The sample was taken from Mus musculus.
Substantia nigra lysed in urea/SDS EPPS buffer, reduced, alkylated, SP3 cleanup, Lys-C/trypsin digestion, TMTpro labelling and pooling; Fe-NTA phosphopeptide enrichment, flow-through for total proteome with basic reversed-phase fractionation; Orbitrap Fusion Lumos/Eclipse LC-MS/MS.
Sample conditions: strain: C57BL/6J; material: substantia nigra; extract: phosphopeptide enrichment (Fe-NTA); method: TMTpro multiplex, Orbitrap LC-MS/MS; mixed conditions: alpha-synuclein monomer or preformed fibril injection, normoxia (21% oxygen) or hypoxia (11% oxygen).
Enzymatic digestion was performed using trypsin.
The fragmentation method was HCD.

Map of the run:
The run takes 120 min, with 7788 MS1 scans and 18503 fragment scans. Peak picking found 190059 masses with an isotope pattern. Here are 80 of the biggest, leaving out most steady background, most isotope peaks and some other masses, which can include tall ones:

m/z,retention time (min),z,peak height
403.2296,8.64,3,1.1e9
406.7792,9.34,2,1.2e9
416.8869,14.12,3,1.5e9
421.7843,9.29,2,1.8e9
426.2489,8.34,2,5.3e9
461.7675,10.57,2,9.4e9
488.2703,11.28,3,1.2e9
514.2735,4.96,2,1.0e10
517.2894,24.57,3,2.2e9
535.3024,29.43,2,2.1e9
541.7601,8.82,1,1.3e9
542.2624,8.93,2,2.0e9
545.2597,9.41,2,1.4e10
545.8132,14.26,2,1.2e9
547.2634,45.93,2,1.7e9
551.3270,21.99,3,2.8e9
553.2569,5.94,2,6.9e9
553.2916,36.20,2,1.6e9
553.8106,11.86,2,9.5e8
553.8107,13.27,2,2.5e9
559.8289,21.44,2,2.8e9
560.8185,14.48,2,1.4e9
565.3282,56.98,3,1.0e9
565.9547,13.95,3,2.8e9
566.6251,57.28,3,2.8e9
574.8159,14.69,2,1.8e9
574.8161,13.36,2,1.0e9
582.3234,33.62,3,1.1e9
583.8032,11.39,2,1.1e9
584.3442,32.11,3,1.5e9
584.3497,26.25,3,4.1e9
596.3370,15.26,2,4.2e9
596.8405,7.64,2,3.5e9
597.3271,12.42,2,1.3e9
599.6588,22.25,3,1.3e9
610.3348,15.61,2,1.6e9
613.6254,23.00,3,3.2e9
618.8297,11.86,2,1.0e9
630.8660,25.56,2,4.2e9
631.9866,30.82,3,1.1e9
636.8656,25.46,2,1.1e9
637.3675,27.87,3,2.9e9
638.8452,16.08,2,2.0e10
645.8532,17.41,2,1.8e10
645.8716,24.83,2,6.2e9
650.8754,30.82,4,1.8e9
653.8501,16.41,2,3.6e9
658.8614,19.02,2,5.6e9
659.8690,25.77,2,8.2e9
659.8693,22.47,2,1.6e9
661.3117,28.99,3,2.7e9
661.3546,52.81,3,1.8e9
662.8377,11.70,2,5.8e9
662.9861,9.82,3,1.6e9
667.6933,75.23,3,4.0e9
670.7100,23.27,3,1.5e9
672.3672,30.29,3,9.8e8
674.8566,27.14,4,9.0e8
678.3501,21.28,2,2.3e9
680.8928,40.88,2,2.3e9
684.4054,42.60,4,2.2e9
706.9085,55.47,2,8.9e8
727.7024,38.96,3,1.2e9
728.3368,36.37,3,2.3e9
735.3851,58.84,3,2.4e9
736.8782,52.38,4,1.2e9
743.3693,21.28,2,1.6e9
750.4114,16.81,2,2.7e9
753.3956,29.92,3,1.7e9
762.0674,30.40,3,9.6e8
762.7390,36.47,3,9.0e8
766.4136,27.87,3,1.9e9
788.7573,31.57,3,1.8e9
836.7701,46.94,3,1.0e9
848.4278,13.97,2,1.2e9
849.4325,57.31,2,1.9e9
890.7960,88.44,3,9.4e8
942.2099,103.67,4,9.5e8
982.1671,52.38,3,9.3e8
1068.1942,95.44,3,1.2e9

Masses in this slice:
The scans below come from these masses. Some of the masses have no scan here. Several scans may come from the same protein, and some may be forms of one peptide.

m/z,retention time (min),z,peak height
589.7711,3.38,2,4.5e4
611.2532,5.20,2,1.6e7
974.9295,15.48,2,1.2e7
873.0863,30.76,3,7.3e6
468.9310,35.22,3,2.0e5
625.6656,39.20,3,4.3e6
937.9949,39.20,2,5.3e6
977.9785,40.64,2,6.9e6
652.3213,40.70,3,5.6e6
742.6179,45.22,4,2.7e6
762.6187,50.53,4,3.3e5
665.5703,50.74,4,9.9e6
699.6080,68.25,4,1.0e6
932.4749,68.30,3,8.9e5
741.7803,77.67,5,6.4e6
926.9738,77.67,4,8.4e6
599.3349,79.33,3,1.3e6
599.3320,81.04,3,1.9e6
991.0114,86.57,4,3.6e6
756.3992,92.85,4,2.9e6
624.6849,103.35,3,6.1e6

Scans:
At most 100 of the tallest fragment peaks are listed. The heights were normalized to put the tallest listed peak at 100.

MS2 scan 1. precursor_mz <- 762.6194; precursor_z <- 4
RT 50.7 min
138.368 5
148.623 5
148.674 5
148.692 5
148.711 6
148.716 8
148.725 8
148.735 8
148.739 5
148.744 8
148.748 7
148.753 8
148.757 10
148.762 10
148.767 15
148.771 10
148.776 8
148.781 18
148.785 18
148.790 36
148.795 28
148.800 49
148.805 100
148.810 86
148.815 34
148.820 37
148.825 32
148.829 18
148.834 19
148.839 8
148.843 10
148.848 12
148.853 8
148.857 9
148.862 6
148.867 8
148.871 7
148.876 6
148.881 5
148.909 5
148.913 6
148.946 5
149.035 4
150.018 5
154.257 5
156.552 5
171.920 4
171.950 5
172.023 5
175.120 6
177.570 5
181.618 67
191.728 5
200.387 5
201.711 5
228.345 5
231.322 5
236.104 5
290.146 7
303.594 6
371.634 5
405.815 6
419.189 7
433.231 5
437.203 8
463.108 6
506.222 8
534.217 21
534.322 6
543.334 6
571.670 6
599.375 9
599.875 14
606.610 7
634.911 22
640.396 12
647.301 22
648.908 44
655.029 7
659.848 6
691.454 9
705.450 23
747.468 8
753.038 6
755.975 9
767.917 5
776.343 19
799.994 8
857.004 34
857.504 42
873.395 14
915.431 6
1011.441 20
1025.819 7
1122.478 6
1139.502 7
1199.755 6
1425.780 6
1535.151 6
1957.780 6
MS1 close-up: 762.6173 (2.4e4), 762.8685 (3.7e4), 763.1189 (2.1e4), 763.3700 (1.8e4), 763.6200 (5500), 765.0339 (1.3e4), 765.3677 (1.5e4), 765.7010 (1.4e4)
Peak identities:
175.120,y1 +R
290.146,y2 +D
419.189,y3 +E
534.217,y4 +D
647.301,y5 +I
776.343,y6 +E
873.395,y7 +P
437.203,y7++
599.375,b8++
648.908,b9++ +V
705.450,b10++ +L
755.975,b11++ +T
857.004,b13++ +SD
571.670,b13+++
534.322,b7-NH3++
640.396,b9-NH3++
747.468,b11-NH3++
857.504,b13++ iso1
Call: (tmtpro)-RRPTPATLVLTSDQS(ph)S(ph)PEIDEDR (firm, 98%)

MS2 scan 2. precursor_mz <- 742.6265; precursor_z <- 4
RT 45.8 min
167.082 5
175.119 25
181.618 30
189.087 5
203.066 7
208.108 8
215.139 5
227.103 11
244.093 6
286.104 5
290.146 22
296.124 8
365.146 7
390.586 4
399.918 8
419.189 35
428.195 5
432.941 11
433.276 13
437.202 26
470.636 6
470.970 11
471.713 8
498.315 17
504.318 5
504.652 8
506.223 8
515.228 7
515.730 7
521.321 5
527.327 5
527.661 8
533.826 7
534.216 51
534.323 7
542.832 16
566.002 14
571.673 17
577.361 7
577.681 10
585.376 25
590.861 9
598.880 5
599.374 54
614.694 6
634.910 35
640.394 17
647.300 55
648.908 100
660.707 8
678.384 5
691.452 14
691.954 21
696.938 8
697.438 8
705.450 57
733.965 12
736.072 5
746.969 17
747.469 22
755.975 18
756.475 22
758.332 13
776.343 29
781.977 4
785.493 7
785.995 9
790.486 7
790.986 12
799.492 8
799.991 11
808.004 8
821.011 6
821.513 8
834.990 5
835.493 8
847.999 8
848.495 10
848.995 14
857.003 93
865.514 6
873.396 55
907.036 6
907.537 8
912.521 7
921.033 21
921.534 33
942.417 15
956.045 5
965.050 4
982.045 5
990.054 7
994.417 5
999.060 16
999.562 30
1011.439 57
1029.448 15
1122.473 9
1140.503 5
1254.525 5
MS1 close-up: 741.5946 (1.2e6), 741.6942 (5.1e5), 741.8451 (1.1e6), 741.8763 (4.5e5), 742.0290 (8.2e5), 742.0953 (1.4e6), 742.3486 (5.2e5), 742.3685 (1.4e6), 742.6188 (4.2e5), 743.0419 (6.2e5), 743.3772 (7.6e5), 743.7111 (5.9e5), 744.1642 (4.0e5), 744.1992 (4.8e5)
Relative to scan 1, this peptide measures about 79.97 Da lighter. Recurring here: that scan's y1, y2, y3, y4, y5, y6, y7 and y7++.
Peak identities:
175.119,y1 +R
290.146,y2 +D
419.189,y3 +E
534.216,y4 +D
647.300,y5 +I
776.343,y6 +E
873.396,y7 +P
437.202,y7++
942.417,y16++
542.832,b7++
599.374,b8++ +L
399.918,b8+++
648.908,b9++ +V
432.941,b9+++
705.450,b10++ +L
470.636,b10+++
755.975,b11++ +T
504.318,b11+++
799.492,b12++ +S
857.003,b13++ +D
571.673,b13+++
921.033,b14++ +Q
758.332,y6-H2O
428.195,y7-H2O++
471.713,y8-H3PO4++
1029.448,y9-H3PO4
515.228,y9-H3PO4++
697.438,b3-NH3
533.826,b7-H2O++
534.323,b7-NH3++
590.861,b8-NH3++
640.394,b9-NH3++
696.938,b10-NH3++
746.969,b11-H2O++
790.486,b12-H2O++
847.999,b13-H2O++
848.495,b13-NH3++
912.521,b14-NH3++
956.045,b15-NH3++
999.060,b16-H3PO4++
189.087,internal TS
203.066,internal SD
215.139,internal TL
227.103,internal PE
244.093,internal DQ
433.276,b9+++ iso1
504.652,b11+++ iso1
515.730,y9-H3PO4++ iso1
747.469,b11-H2O++ iso1
756.475,b11++ iso1
790.986,b12-H2O++ iso1
799.991,b12++ iso1
848.995,b13-NH3++ iso1
921.534,b14++ iso1
999.562,b16-H3PO4++ iso1
Call: (tmtpro)-RRPTPATLVLTSDQSS(ph)PEIDEDR (good, 95%)

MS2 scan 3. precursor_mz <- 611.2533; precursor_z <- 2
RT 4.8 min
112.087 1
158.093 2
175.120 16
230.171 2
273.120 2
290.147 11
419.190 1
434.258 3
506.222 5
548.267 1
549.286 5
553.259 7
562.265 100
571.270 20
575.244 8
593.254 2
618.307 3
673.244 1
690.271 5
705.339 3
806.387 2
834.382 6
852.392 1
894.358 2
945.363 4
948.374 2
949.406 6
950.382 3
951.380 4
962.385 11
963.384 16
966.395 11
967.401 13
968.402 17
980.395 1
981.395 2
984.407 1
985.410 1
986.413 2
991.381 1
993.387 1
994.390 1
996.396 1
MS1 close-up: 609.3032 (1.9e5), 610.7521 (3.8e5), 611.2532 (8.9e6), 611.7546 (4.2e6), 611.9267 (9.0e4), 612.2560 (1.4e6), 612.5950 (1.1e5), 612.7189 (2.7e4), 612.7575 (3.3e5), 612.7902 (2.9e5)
Peak identities:
175.120,y1 +R
290.147,y2 +D
419.190,y3 +E
506.222,y4 +S
434.258,b1 +(tmtpro)-E
549.286,b2 +D
158.093,y1-NH3
273.120,y2-NH3
575.244,y5-H3PO4
690.271,y6-H3PO4
618.307,b3-H3PO4
705.339,b4-H3PO4
834.382,b5-H3PO4
949.406,b6-H3PO4
562.265,parent-H3PO4++
112.087,imm. R-NH3
Call: (tmtpro)-EDS(ph)SEDR (firm, 98%)

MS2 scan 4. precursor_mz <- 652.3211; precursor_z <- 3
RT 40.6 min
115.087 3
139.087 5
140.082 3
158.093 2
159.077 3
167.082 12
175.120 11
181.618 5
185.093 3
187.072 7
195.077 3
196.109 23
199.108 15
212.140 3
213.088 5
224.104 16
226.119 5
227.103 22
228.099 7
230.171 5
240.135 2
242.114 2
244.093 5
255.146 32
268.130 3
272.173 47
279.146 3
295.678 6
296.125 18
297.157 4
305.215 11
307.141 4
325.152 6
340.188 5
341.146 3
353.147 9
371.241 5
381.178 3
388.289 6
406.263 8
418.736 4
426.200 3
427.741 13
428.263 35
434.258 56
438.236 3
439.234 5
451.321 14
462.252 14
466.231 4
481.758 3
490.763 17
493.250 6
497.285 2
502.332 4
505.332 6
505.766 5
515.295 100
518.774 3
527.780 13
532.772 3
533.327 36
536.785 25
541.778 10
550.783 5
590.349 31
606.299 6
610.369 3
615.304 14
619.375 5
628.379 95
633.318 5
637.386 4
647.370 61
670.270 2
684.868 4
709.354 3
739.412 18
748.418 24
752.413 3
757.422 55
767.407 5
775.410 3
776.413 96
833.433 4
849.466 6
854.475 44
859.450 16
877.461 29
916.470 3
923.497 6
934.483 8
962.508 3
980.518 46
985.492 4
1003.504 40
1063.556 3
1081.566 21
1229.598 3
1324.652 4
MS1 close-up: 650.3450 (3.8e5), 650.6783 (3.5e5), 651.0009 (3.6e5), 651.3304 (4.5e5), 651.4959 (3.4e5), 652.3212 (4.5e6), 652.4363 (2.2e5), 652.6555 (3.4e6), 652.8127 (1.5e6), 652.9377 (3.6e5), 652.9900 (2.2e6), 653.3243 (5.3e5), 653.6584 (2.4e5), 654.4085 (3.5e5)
Peak identities:
175.120,y1 +R
272.173,y2 +P
371.241,y3 +V
428.263,y4 +G
515.295,y5 +S
628.379,y6 +L
757.422,y7 +E
854.475,y8 +P
427.741,y8++
434.258,b1 +(tmtpro)-E
533.327,b2 +V
590.349,b3 +G
647.370,b4 +G
776.413,b5 +E
877.461,b6 +T
934.483,b7 +G
158.093,y1-NH3
255.146,y2-NH3
497.285,y5-H2O
610.369,y6-H2O
739.412,y7-H2O
418.736,y8-H2O++
923.497,y9-H3PO4
462.252,y9-H3PO4++
980.518,y10-H3PO4
490.763,y10-H3PO4++
1081.566,y11-H3PO4
1324.652,y14-H3PO4
859.450,b6-H2O
916.470,b7-H2O
1003.504,b8-H3PO4
1229.598,b10-H3PO4
406.263,a1
505.332,a2
619.375,a4
748.418,a5
849.466,a6
159.077,internal TG
187.072,internal GE
199.108,internal PE-CO
227.103,internal PE
244.093,internal GGE
340.188,internal PEL
305.215,tag ion
Call: (tmtpro)-EVGGETGS(ph)PELSGVPR (firm, 99%)

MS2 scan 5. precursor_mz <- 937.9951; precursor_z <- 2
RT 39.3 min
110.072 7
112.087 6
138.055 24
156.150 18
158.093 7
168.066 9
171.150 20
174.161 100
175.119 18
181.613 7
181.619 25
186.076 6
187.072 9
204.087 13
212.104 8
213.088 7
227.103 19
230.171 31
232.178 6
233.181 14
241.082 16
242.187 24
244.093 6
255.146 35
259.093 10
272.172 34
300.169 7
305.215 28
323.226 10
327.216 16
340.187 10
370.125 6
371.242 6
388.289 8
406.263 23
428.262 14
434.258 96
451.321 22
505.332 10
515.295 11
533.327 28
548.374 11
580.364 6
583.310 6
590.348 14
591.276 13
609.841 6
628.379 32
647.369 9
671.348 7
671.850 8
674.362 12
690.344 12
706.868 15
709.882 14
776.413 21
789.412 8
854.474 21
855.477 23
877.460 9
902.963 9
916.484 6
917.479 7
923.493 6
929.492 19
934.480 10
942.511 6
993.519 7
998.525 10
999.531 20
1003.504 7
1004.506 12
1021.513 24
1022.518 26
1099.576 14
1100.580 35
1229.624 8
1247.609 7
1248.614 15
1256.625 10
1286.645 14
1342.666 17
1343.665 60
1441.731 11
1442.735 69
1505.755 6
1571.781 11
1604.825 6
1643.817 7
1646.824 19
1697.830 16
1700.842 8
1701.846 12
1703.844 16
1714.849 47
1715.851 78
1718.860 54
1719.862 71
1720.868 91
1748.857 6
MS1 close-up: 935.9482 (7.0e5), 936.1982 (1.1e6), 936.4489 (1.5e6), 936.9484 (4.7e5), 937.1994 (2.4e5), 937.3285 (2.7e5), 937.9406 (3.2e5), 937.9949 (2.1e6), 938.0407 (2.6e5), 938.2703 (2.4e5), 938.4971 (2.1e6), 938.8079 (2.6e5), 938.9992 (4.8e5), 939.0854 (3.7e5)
Against scan 4, the neutral mass is about 79.97 Da lighter. Recurring here: scan 4's b7, y1, y2, y3, y4, y5, y6 and y8.
Peak identities:
175.119,y1 +R
272.172,y2 +P
371.242,y3 +V
428.262,y4 +G
515.295,y5 +S
628.379,y6 +L
854.474,y8 +PE
998.525,y10 +GS
1099.576,y11 +T
1342.666,y14 +GGE
1441.731,y15 +V
434.258,b1 +(tmtpro)-E
533.327,b2 +V
590.348,b3 +G
647.369,b4 +G
776.413,b5 +E
877.460,b6 +T
934.480,b7 +G
1021.513,b8 +S
1247.609,b10 +PE
158.093,y1-NH3
255.146,y2-NH3
923.493,y9-H2O
1003.504,b8-H2O
406.263,a1
505.332,a2
993.519,a8
244.093,internal GGE
340.187,internal PEL
583.310,internal PELSGV
112.087,imm. R-NH3
305.215,tag ion
855.477,y8 iso1
1022.518,b8 iso1
Call: (tmtpro)-EVGGETGSPELSGVPR (firm, 99%)

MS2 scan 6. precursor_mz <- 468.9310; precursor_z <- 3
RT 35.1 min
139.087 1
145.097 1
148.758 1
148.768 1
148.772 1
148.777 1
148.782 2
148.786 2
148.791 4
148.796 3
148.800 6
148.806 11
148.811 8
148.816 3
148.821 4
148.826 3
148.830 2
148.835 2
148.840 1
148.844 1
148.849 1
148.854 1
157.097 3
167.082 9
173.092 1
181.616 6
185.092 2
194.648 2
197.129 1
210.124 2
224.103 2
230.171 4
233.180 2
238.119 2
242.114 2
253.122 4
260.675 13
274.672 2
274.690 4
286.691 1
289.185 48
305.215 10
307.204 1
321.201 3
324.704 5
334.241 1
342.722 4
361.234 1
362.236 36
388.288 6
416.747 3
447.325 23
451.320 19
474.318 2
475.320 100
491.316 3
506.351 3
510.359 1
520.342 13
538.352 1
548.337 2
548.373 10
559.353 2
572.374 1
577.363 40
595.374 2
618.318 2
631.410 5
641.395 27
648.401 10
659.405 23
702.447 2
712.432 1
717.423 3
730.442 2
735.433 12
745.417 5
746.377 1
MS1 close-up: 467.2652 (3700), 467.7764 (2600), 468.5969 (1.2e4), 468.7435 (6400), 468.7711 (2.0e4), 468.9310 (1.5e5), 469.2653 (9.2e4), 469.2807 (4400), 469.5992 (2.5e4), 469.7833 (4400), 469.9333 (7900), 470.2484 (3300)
Peak identities:
451.320,y1 +K(tmtpro)
618.318,y2 +S(ph)
746.377,y4 +AG
362.236,b1 +(tmtpro)-G
475.320,b2 +L
572.374,b3 +P
659.405,b4 +S
730.442,b5 +A
520.342,y2-H3PO4
260.675,y2-H3PO4++
577.363,y3-H3PO4
289.185,y3-H3PO4++
648.401,y4-H3PO4
324.704,y4-H3PO4++
735.433,y5-H3PO4
416.747,y6-H3PO4++
641.395,b4-H2O
712.432,b5-H2O
334.241,a1
447.325,a2
631.410,a4
702.447,a5
157.097,internal PS-CO
167.082,internal PS-H2O
185.092,internal PS
305.215,tag ion
Call: (tmtpro)-GLPSAGS(ph)K(tmtpro) (firm, 99%)

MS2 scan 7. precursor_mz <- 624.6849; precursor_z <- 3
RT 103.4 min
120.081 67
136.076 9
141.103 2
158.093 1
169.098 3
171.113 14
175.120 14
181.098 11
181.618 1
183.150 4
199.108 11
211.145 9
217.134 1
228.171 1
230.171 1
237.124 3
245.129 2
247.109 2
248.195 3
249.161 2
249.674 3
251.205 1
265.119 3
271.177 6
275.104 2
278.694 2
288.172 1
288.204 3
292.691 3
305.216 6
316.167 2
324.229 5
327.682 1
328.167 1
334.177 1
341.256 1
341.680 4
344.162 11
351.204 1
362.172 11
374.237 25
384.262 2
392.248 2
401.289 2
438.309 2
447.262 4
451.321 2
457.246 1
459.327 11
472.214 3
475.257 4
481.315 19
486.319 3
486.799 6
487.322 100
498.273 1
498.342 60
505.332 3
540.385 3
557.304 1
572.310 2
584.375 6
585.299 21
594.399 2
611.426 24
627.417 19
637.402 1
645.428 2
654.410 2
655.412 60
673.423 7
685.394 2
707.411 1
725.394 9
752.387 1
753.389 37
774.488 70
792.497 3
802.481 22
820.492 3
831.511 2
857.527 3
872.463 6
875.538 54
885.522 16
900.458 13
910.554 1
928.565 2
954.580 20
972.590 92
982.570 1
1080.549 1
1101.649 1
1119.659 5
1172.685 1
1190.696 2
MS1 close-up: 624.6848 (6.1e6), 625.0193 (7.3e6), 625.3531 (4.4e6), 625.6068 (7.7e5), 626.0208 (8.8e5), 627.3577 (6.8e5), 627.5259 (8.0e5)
Peak identities:
175.120,y1 +R
288.204,y2 +I
401.289,y3 +L
498.342,y4 +P
249.674,y4++
611.426,y5 +L
774.488,y6 +Y
875.538,y7 +T
972.590,y8 +P
486.799,y8++
1119.659,y9 +F
1190.696,y10 +A
472.214,b1 +(tmtpro)-S(ph)
585.299,b2 +L
753.389,b4 +PA
900.458,b5 +F
158.093,y1-NH3
271.177,y2-NH3
384.262,y3-NH3
481.315,y4-NH3
594.399,y5-NH3
857.527,y7-H2O
954.580,y8-H2O
1101.649,y9-H2O
1172.685,y10-H2O
487.322,b2-H3PO4
584.375,b3-H3PO4
655.412,b4-H3PO4
802.481,b5-H3PO4
1080.549,b7-H2O
557.304,a2
725.394,a4
872.463,a5
141.103,internal PA-CO
169.098,internal PA
171.113,internal PT-CO
181.098,internal PT-H2O
183.150,internal LP-CO
199.108,internal PT
211.145,internal LP
217.134,internal FP-CO
237.124,internal TY-CO
245.129,internal FP
247.109,internal TY-H2O
265.119,internal TY
316.167,internal PAF
324.229,internal LPL
344.162,internal PTY-H2O
362.172,internal PTY
475.257,internal PTYL
572.310,internal PTYLP
685.394,internal PTYLPL
120.081,imm. F
136.076,imm. Y
305.216,tag ion
Call: (tmtpro)-S(ph)LPAFPTYLPLIR (firm, 99%)

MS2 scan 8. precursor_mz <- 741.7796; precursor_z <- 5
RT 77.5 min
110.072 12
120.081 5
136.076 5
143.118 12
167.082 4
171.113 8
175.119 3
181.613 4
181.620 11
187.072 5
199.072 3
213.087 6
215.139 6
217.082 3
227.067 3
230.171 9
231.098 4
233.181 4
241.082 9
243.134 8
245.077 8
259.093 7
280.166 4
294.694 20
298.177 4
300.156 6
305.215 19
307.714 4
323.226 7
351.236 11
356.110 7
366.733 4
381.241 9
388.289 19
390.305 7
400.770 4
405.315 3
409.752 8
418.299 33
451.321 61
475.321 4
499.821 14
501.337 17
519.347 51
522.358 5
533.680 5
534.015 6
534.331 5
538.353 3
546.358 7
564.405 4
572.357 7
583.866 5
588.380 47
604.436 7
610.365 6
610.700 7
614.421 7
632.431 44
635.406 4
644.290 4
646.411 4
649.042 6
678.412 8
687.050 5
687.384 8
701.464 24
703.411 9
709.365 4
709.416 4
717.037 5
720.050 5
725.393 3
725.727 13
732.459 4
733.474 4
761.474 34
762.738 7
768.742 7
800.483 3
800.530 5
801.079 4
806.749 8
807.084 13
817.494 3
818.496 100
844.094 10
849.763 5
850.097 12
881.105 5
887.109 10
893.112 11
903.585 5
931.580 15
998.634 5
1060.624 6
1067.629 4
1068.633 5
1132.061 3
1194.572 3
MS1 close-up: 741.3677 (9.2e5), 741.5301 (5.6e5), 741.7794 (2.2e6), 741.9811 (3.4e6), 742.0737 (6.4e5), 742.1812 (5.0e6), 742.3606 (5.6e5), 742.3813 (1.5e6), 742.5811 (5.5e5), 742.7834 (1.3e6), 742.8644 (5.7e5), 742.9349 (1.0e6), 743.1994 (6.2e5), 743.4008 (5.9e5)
Peak identities:
451.321,y1 +K(tmtpro)
588.380,y2 +H
294.694,y2++
701.464,y3 +L
351.236,y3++
800.530,y4 +V
400.770,y4++
998.634,y6 +PT
499.821,y6++
418.299,b1 +(tmtpro)-L
519.347,b2 +T
632.431,b3 +L
761.474,b4 +E
818.496,b5 +G
931.580,b6 +L
1060.624,b7 +E
534.331,y7-H3PO4++
583.866,y8-H3PO4++
501.337,b2-H2O
614.421,b3-H2O
800.483,b5-H2O
390.305,a1
604.436,a3
903.585,a6
143.118,internal GL-CO
171.113,internal GL
187.072,internal EG
215.139,internal TL
217.082,internal ED-CO
227.067,internal ED-H2O
231.098,internal EE-CO
241.082,internal EE-H2O
243.134,internal LE
245.077,internal ED
259.093,internal EE
280.166,internal PTV-H2O
298.177,internal PTV
300.156,internal LEG
110.072,imm. H
305.215,tag ion
Call: (tmtpro)-LTLEGLEEDEDDDDDK(tmtpro)VS(ph)PTVLHK(tmtpro) (firm, 99%)

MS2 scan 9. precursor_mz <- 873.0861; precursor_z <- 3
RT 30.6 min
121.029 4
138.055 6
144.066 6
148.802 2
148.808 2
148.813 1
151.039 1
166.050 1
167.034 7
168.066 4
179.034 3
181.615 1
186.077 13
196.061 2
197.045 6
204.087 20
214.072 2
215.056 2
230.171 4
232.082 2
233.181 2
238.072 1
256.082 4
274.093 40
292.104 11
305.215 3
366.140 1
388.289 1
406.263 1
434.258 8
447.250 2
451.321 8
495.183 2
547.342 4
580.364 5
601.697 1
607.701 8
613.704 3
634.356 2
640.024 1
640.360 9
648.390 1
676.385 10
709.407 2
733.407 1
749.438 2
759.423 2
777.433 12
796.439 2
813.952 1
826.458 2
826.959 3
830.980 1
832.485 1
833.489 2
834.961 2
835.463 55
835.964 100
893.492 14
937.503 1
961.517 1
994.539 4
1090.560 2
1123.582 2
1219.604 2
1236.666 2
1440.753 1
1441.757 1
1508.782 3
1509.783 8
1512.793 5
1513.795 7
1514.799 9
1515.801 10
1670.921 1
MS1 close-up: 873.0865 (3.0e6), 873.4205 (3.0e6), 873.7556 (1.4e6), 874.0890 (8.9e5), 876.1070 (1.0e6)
Peak identities:
451.321,y1 +K(tmtpro)
580.364,y2 +E
709.407,y3 +E
796.439,y4 +S
893.492,y5 +P
447.250,y5++
994.539,y6 +T
1123.582,y7 +E
1236.666,y8 +L
434.258,b1 +(tmtpro)-E
547.342,b2 +L
676.385,b3 +E
777.433,b4 +T
961.517,b6 +PS
1090.560,b7 +E
1219.604,b8 +E
759.423,b4-H2O
406.263,a1
648.390,a3
749.438,a4
138.055,HexNAc fragment oxonium
144.066,HexNAc fragment oxonium
168.066,HexNAc-2H2O oxonium
186.077,HexNAc-H2O oxonium
204.087,HexNAc oxonium
274.093,NeuAc-H2O oxonium
292.104,NeuAc oxonium
366.140,HexHexNAc oxonium
835.463,Y0++
305.215,tag ion
835.964,Y0++ iso1
Call: (tmtpro)-ELETPSEEK(tmtpro), carrying O-linked sugar of composition HexNAc1Hex1NeuAc2 (+947.323 Da) at an undetermined site (good, 90%)

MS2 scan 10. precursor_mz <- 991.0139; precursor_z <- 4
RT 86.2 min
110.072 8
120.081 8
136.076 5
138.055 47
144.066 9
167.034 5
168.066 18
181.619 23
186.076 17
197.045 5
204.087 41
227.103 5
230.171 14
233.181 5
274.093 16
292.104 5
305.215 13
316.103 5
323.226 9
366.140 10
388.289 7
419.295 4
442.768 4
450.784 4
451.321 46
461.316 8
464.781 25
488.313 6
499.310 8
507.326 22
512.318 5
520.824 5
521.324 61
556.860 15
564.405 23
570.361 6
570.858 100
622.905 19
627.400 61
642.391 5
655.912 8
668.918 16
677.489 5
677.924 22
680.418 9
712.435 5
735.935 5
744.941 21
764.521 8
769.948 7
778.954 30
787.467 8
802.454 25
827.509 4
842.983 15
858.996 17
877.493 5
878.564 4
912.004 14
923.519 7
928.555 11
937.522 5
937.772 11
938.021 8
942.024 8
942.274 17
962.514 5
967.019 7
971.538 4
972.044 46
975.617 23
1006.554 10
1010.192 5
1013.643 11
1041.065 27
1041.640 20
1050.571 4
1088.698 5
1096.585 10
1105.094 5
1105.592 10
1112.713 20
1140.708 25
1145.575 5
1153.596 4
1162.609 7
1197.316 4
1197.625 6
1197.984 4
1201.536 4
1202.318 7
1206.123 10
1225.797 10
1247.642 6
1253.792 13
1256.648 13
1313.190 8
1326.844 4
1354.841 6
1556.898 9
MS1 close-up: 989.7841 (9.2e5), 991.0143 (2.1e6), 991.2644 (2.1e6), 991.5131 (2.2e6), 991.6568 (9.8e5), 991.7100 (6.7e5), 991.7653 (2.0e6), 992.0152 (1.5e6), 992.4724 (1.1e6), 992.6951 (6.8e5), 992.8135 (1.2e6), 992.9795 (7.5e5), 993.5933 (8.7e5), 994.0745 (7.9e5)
Peak identities:
451.321,y1 +K(tmtpro)
564.405,y2 +L
677.489,y3 +L
764.521,y4 +S
878.564,y5 +N
975.617,y6 +P
488.313,y6++
1088.698,y7 +I
622.905,y8++ +R
680.418,y9++ +D
744.941,y10++ +E
802.454,y11++ +D
858.996,y12++ +I
923.519,y13++ +E
972.044,y14++ +P
461.316,b1 +(tmtpro)-R
827.509,b5
928.555,b6 +T
464.781,b6++
1041.640,b7 +L
521.324,b7++
1140.708,b8 +V
570.858,b8++
1253.792,b9 +L
627.400,b9++
1354.841,b10 +T
677.924,b10++
1556.898,b12 +SD
778.954,b12++
842.983,b13++ +Q
735.935,y10-H2O++
1006.554,y15-H3PO4++
642.391,b3-NH3
512.318,b7-H2O++
668.918,b10-H2O++
712.435,b11-H2O++
769.948,b12-H2O++
877.493,b14-H3PO4++
1013.643,a7
1112.713,a8
1225.797,a9
1326.844,a10
227.103,internal PE
305.215,tag ion
Call: (tmtpro)-RPTPATLVLTSDQS(ph)S(ph)PEIDEDRIPNSLLK(tmtpro) (good, 95%)

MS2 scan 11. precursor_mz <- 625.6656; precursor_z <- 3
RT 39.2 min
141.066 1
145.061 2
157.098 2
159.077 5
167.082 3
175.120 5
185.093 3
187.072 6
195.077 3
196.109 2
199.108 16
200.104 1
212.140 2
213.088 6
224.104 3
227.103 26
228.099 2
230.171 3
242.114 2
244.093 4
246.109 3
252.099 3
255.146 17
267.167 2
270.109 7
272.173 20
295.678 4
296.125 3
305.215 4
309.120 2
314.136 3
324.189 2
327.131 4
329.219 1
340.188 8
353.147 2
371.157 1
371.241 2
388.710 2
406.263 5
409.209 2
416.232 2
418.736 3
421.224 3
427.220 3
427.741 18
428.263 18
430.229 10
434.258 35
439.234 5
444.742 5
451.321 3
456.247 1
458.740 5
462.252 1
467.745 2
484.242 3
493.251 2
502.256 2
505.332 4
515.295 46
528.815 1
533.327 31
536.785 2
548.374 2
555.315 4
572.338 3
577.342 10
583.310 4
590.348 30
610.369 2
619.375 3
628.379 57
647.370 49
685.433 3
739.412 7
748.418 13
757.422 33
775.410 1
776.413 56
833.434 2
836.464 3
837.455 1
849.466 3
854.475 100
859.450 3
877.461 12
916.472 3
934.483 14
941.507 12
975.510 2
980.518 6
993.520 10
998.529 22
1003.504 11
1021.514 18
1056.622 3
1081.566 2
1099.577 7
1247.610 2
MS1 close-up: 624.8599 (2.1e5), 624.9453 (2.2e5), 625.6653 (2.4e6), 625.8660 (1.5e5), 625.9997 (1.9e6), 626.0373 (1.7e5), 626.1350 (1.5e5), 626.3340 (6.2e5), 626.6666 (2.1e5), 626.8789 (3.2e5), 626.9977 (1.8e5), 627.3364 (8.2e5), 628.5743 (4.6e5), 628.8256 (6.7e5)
Same neutral mass as scan 5, at another charge and at about the same time. Recurring here: scan 5's y2, y3, y4, y5, y6, y8, y10 and y11.
Peak identities:
175.120,y1 +R
272.173,y2 +P
371.241,y3 +V
428.263,y4 +G
515.295,y5 +S
628.379,y6 +L
757.422,y7 +E
854.475,y8 +P
427.741,y8++
941.507,y9 +S
998.529,y10 +G
1099.577,y11 +T
434.258,b1 +(tmtpro)-E
533.327,b2 +V
590.348,b3 +G
647.370,b4 +G
776.413,b5 +E
877.461,b6 +T
934.483,b7 +G
1021.514,b8 +S
1247.610,b10 +PE
255.146,y2-NH3
610.369,y6-H2O
739.412,y7-H2O
836.464,y8-H2O
837.455,y8-NH3
418.736,y8-H2O++
462.252,y9-H2O++
980.518,y10-H2O
1081.566,y11-H2O
572.338,b3-H2O
859.450,b6-H2O
916.472,b7-H2O
1003.504,b8-H2O
406.263,a1
505.332,a2
619.375,a4
748.418,a5
849.466,a6
993.520,a8
141.066,internal TG-H2O
145.061,internal GS
157.098,internal VG
159.077,internal TG
167.082,internal SP-H2O
185.093,internal SP
187.072,internal GE
199.108,internal PE-CO
224.104,internal GSP-H2O
227.103,internal PE
228.099,internal TGS-H2O
242.114,internal GSP
244.093,internal GGE
246.109,internal TGS
296.125,internal SPE-H2O
314.136,internal SPE
340.188,internal PEL
371.157,internal GSPE
427.220,internal SPEL
484.242,internal PELSG
583.310,internal PELSGV
305.215,tag ion
Call: (tmtpro)-EVGGETGSPELSGVPR (firm, 99%)

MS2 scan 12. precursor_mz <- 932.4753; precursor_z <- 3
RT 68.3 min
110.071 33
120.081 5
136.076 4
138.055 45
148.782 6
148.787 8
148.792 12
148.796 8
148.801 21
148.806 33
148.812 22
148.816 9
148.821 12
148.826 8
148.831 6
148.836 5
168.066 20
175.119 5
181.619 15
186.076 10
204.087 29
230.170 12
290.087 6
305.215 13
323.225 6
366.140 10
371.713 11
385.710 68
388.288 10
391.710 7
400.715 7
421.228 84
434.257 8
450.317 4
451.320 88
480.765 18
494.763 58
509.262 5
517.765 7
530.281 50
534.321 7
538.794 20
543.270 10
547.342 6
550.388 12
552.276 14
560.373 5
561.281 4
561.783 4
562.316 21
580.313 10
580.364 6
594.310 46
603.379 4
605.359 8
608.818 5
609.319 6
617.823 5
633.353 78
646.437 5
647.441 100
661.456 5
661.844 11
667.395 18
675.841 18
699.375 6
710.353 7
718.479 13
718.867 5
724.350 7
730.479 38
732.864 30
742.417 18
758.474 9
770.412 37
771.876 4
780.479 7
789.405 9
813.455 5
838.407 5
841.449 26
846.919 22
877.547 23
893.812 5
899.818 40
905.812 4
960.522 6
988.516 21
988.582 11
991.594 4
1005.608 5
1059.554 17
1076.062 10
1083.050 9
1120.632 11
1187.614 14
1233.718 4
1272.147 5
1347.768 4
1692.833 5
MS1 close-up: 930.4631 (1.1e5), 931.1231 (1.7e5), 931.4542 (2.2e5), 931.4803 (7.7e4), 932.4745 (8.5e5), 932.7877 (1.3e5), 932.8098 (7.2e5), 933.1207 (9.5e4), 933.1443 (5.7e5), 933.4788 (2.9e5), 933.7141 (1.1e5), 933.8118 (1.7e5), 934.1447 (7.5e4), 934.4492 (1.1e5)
Peak identities:
451.320,y1 +K(tmtpro)
550.388,y2 +V
647.441,y3 +P
434.257,b1 +(tmtpro)-E
562.316,b3 +GA
633.353,b4 +A
770.412,b5 +H
385.710,b5++
841.449,b6 +A
421.228,b6++
988.516,b7 +F
494.763,b7++
1059.554,b8 +A
530.281,b8++
1187.614,b9 +Q
594.310,b9++
675.841,b10++ +Y
732.864,b11++ +N
789.405,b12++ +L
1692.833,b13 +D
846.919,b13++
730.479,y4-H3PO4
877.547,y5-H3PO4
1005.608,y6-H3PO4
1120.632,y7-H3PO4
1233.718,y8-H3PO4
1347.768,y9-H3PO4
724.350,b11-NH3++
838.407,b13-NH3++
534.321,a3
605.359,a4
742.417,a5
813.455,a6
960.522,a7
899.818,parent-H3PO4+++
110.071,imm. H
120.081,imm. F
136.076,imm. Y
305.215,tag ion
Call: (tmtpro)-EGAAHAFAQYNLDQFT(ph)PVK(tmtpro) (firm, 99%)

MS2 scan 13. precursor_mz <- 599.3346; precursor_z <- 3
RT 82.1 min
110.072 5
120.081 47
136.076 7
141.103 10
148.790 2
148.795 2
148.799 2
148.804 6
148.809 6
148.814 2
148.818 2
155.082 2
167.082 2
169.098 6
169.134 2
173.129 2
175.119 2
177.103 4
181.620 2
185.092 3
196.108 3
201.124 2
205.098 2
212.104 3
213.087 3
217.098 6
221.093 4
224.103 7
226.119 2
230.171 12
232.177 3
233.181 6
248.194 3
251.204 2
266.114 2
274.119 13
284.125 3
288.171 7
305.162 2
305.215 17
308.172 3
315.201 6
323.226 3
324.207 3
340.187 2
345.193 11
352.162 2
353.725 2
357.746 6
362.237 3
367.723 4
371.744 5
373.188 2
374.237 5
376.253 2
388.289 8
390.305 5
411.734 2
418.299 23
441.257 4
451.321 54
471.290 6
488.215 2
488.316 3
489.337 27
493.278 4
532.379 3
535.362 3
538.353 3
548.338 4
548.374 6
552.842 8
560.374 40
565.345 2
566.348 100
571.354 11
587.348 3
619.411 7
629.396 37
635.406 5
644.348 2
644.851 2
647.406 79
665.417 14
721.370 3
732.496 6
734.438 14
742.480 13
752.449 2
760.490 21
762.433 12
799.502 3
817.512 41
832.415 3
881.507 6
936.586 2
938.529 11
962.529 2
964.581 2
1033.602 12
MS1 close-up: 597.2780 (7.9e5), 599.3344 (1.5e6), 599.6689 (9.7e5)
Peak identities:
451.321,y1 +K(tmtpro)
566.348,y2 +D
665.417,y3 +V
832.415,y4 +S(ph)
418.299,b1 +(tmtpro)-L
489.337,b2 +A
560.374,b3 +A
647.406,b4 +S
760.490,b5 +L
817.512,b6 +G
964.581,b7 +F
548.338,y2-H2O
324.207,y3-H2O++
734.438,y4-H3PO4
367.723,y4-H3PO4++
881.507,y5-H3PO4
441.257,y5-H3PO4++
938.529,y6-H3PO4
629.396,b4-H2O
742.480,b5-H2O
799.502,b6-H2O
1033.602,b8-H3PO4
390.305,a1
532.379,a3
619.411,a4
732.496,a5
936.586,a7
173.129,internal SL-CO
177.103,internal GF-CO
201.124,internal SL
205.098,internal GF
120.081,imm. F
305.215,tag ion
Call: (tmtpro)-LAASLGFS(ph)VDK(tmtpro) (firm, 99%)

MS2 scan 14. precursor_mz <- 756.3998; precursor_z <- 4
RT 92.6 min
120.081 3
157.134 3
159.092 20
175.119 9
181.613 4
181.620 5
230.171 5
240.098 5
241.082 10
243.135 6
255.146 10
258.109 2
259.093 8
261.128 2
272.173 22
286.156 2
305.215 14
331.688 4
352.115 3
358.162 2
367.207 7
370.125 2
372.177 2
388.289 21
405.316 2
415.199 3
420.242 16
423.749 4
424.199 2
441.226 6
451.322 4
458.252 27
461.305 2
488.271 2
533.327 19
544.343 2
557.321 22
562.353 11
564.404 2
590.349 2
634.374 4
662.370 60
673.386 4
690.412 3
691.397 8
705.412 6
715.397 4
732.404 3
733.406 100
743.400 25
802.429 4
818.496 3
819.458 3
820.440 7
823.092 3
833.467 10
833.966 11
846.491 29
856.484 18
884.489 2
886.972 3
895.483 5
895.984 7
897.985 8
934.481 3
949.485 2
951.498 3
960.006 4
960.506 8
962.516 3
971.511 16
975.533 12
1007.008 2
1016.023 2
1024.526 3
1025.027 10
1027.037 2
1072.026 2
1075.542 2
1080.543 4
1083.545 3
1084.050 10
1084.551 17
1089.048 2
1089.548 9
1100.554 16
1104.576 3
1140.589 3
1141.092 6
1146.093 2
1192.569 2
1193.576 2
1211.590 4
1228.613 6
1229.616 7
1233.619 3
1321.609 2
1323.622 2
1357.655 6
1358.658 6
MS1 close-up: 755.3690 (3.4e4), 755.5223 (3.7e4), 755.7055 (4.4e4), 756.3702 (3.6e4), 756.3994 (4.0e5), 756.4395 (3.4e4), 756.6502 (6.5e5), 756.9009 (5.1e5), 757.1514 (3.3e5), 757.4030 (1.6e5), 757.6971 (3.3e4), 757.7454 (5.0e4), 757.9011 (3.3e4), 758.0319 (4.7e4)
Peak identities:
175.119,y1 +R
272.173,y2 +P
458.252,y3 +W
557.321,y4 +V
743.400,y5 +W
856.484,y6 +L
971.511,y7 +D
1100.554,y8 +E
1228.613,y9 +Q
1357.655,y10 +E
895.483,y11++ +K(tmtpro)
960.006,y12++ +E
1024.526,y13++ +E
1089.048,y14++ +E
420.242,b1 +(tmtpro)-D
533.327,b2 +L
662.370,b3 +E
733.406,b4 +A
846.491,b5 +L
975.533,b6 +E
1104.576,b7 +E
1233.619,b8 +E
833.467,b9++ +K(tmtpro)
897.985,b10++ +E
1084.050,b13++ +QED
1140.589,b14++ +L
255.146,y2-NH3
441.226,y3-NH3
1211.590,y9-NH3
886.972,y11-NH3++
951.498,y12-NH3++
1080.543,y14-NH3++
715.397,b4-H2O
1075.542,b13-NH3++
634.374,a3
705.412,a4
818.496,a5
240.098,internal EQ-H2O
241.082,internal EE-H2O
243.135,internal LE
258.109,internal EQ
259.093,internal EE
286.156,internal WV
358.162,internal EDL
372.177,internal LEE
415.199,internal DLW
544.343,internal EK(tmtpro)-H2O
562.353,internal EK(tmtpro)
673.386,internal EEK(tmtpro)-H2O
690.412,internal K(tmtpro)EQ
691.397,internal EEK(tmtpro)
819.458,internal EK(tmtpro)EQ
820.440,internal EEEK(tmtpro)
159.092,imm. W
305.215,tag ion
833.966,b9++ iso1
895.984,y11++ iso1
960.506,y12++ iso1
1084.551,b13++ iso1
1141.092,b14++ iso1
1229.616,y9 iso1
1358.658,y10 iso1
Call: (tmtpro)-DLEALEEEK(tmtpro)EQEDLWVWPR (firm, 99%)

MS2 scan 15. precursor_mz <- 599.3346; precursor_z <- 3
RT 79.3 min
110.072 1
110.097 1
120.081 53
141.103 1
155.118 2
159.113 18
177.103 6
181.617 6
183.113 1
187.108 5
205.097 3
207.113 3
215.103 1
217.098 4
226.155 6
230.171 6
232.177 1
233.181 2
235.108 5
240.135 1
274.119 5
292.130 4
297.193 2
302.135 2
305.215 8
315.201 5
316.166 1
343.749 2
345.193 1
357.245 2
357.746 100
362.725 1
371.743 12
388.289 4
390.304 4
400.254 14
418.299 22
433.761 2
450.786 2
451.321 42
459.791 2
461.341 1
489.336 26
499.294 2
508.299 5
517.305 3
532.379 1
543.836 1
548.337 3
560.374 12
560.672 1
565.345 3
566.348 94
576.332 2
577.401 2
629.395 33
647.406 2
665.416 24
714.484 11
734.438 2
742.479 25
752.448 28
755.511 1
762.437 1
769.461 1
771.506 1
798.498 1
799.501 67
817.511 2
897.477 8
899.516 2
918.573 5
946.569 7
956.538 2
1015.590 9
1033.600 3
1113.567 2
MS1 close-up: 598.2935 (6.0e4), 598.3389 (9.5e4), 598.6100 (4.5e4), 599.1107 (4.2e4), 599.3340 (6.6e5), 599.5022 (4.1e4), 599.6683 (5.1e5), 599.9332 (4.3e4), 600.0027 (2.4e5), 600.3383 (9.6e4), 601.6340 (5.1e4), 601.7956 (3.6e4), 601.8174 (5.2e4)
Same precursor as scan 13, but 3 min earlier. A modification may sit on another residue here, which would move the fragments between the two sites. Shared peaks include scan 13's b1, b2, b3, y1, y2 and y3.
Peak identities:
451.321,y1 +K(tmtpro)
566.348,y2 +D
665.416,y3 +V
752.448,y4 +S
899.516,y5 +F
956.538,y6 +G
418.299,b1 +(tmtpro)-L
489.336,b2 +A
560.374,b3 +A
897.477,b6 +S(ph)LG
548.337,y2-H2O
647.406,y3-H2O
734.438,y4-H2O
629.395,b4-H3PO4
742.479,b5-H3PO4
799.501,b6-H3PO4
946.569,b7-H3PO4
1033.600,b8-H3PO4
1113.567,b8-H2O
390.304,a1
461.341,a2
532.379,a3
159.113,internal SV-CO
177.103,internal GF-CO
187.108,internal SV
205.097,internal GF
207.113,internal FS-CO
215.103,internal VD
217.098,internal FS-H2O
235.108,internal FS
274.119,internal GFS-H2O
292.130,internal GFS
302.135,internal SVD
120.081,imm. F
305.215,tag ion
Call: (tmtpro)-LAAS(ph)LGFSVDK(tmtpro) (firm, 99%)

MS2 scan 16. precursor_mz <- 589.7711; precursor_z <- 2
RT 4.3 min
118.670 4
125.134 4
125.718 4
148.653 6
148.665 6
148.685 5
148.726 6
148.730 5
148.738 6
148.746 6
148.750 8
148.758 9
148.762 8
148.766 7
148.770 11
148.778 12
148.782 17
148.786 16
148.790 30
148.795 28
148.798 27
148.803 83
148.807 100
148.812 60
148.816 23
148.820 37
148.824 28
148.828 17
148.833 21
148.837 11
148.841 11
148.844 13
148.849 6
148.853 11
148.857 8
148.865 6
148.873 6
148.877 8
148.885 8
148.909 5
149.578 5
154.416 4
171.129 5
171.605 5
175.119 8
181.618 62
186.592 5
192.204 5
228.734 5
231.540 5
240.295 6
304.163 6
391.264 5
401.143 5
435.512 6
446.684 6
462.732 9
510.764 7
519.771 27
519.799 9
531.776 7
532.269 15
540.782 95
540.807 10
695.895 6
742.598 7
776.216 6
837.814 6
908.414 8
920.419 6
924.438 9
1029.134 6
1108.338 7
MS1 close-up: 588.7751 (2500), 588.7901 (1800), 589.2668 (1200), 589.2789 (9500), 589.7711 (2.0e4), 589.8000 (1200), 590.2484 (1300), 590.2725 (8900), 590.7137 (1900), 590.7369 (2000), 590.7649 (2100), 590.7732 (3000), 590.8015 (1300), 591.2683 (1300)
Peak identities: nothing assigned
Call: unidentified

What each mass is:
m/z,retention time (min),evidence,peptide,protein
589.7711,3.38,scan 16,not assigned,-
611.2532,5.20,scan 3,(tmtpro)-EDS(ph)SEDR,Bcan
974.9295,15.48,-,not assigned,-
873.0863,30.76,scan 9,"(tmtpro)-ELETPSEEK(tmtpro) and O-linked sugar of composition HexNAc1Hex1NeuAc2 (+947.323 Da), position not fixed by the fragments",Bcan
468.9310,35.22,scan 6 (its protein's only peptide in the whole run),(tmtpro)-GLPSAGS(ph)K(tmtpro),Mtcl1 (rests on one peptide)
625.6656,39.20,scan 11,(tmtpro)-EVGGETGSPELSGVPR,Bcan
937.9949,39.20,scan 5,(tmtpro)-EVGGETGSPELSGVPR,Bcan
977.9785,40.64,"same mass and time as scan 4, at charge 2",(tmtpro)-EVGGETGS(ph)PELSGVPR,Bcan
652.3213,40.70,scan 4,(tmtpro)-EVGGETGS(ph)PELSGVPR,Bcan
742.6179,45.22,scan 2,(tmtpro)-RRPTPATLVLTSDQSS(ph)PEIDEDR,Ppp1r1a
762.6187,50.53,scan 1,(tmtpro)-RRPTPATLVLTSDQS(ph)S(ph)PEIDEDR,Ppp1r1a
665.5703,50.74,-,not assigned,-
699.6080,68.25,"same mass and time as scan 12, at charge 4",(tmtpro)-EGAAHAFAQYNLDQFT(ph)PVK(tmtpro),Capza2
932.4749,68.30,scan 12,(tmtpro)-EGAAHAFAQYNLDQFT(ph)PVK(tmtpro),Capza2
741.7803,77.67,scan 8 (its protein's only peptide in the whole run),(tmtpro)-LTLEGLEEDEDDDDDK(tmtpro)VS(ph)PTVLHK(tmtpro),Gpcpd1 (rests on one peptide)
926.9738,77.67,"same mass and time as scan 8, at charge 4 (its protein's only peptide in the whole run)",(tmtpro)-LTLEGLEEDEDDDDDK(tmtpro)VS(ph)PTVLHK(tmtpro),Gpcpd1 (rests on one peptide)
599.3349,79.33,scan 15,(tmtpro)-LAAS(ph)LGFSVDK(tmtpro),Lyst
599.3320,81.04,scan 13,(tmtpro)-LAASLGFS(ph)VDK(tmtpro),Lyst
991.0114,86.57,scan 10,(tmtpro)-RPTPATLVLTSDQS(ph)S(ph)PEIDEDRIPNSLLK(tmtpro),Ppp1r1a
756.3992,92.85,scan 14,(tmtpro)-DLEALEEEK(tmtpro)EQEDLWVWPR,Bcan
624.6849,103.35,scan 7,(tmtpro)-S(ph)LPAFPTYLPLIR,Lyst

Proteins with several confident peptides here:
- Scans 1, 2 and 10: 2 peptides of Protein phosphatase 1 regulatory subunit 1A (Ppp1r1a, Q9ERT9). These scans cover residues 32-61 of its 171 residues.
- Scans 3, 4, 5, 9, 11 and 14: 4 peptides of Brevican core protein (Bcan, Q61361). These scans cover residues 27-33, 456-474, 539-554 and 582-590 of its 883 residues.
- Scans 7, 13 and 15: 2 peptides of Lysosomal-trafficking regulator (Lyst, P97412). These scans cover residues 2099-2111 and 2115-2125 of its 3788 residues.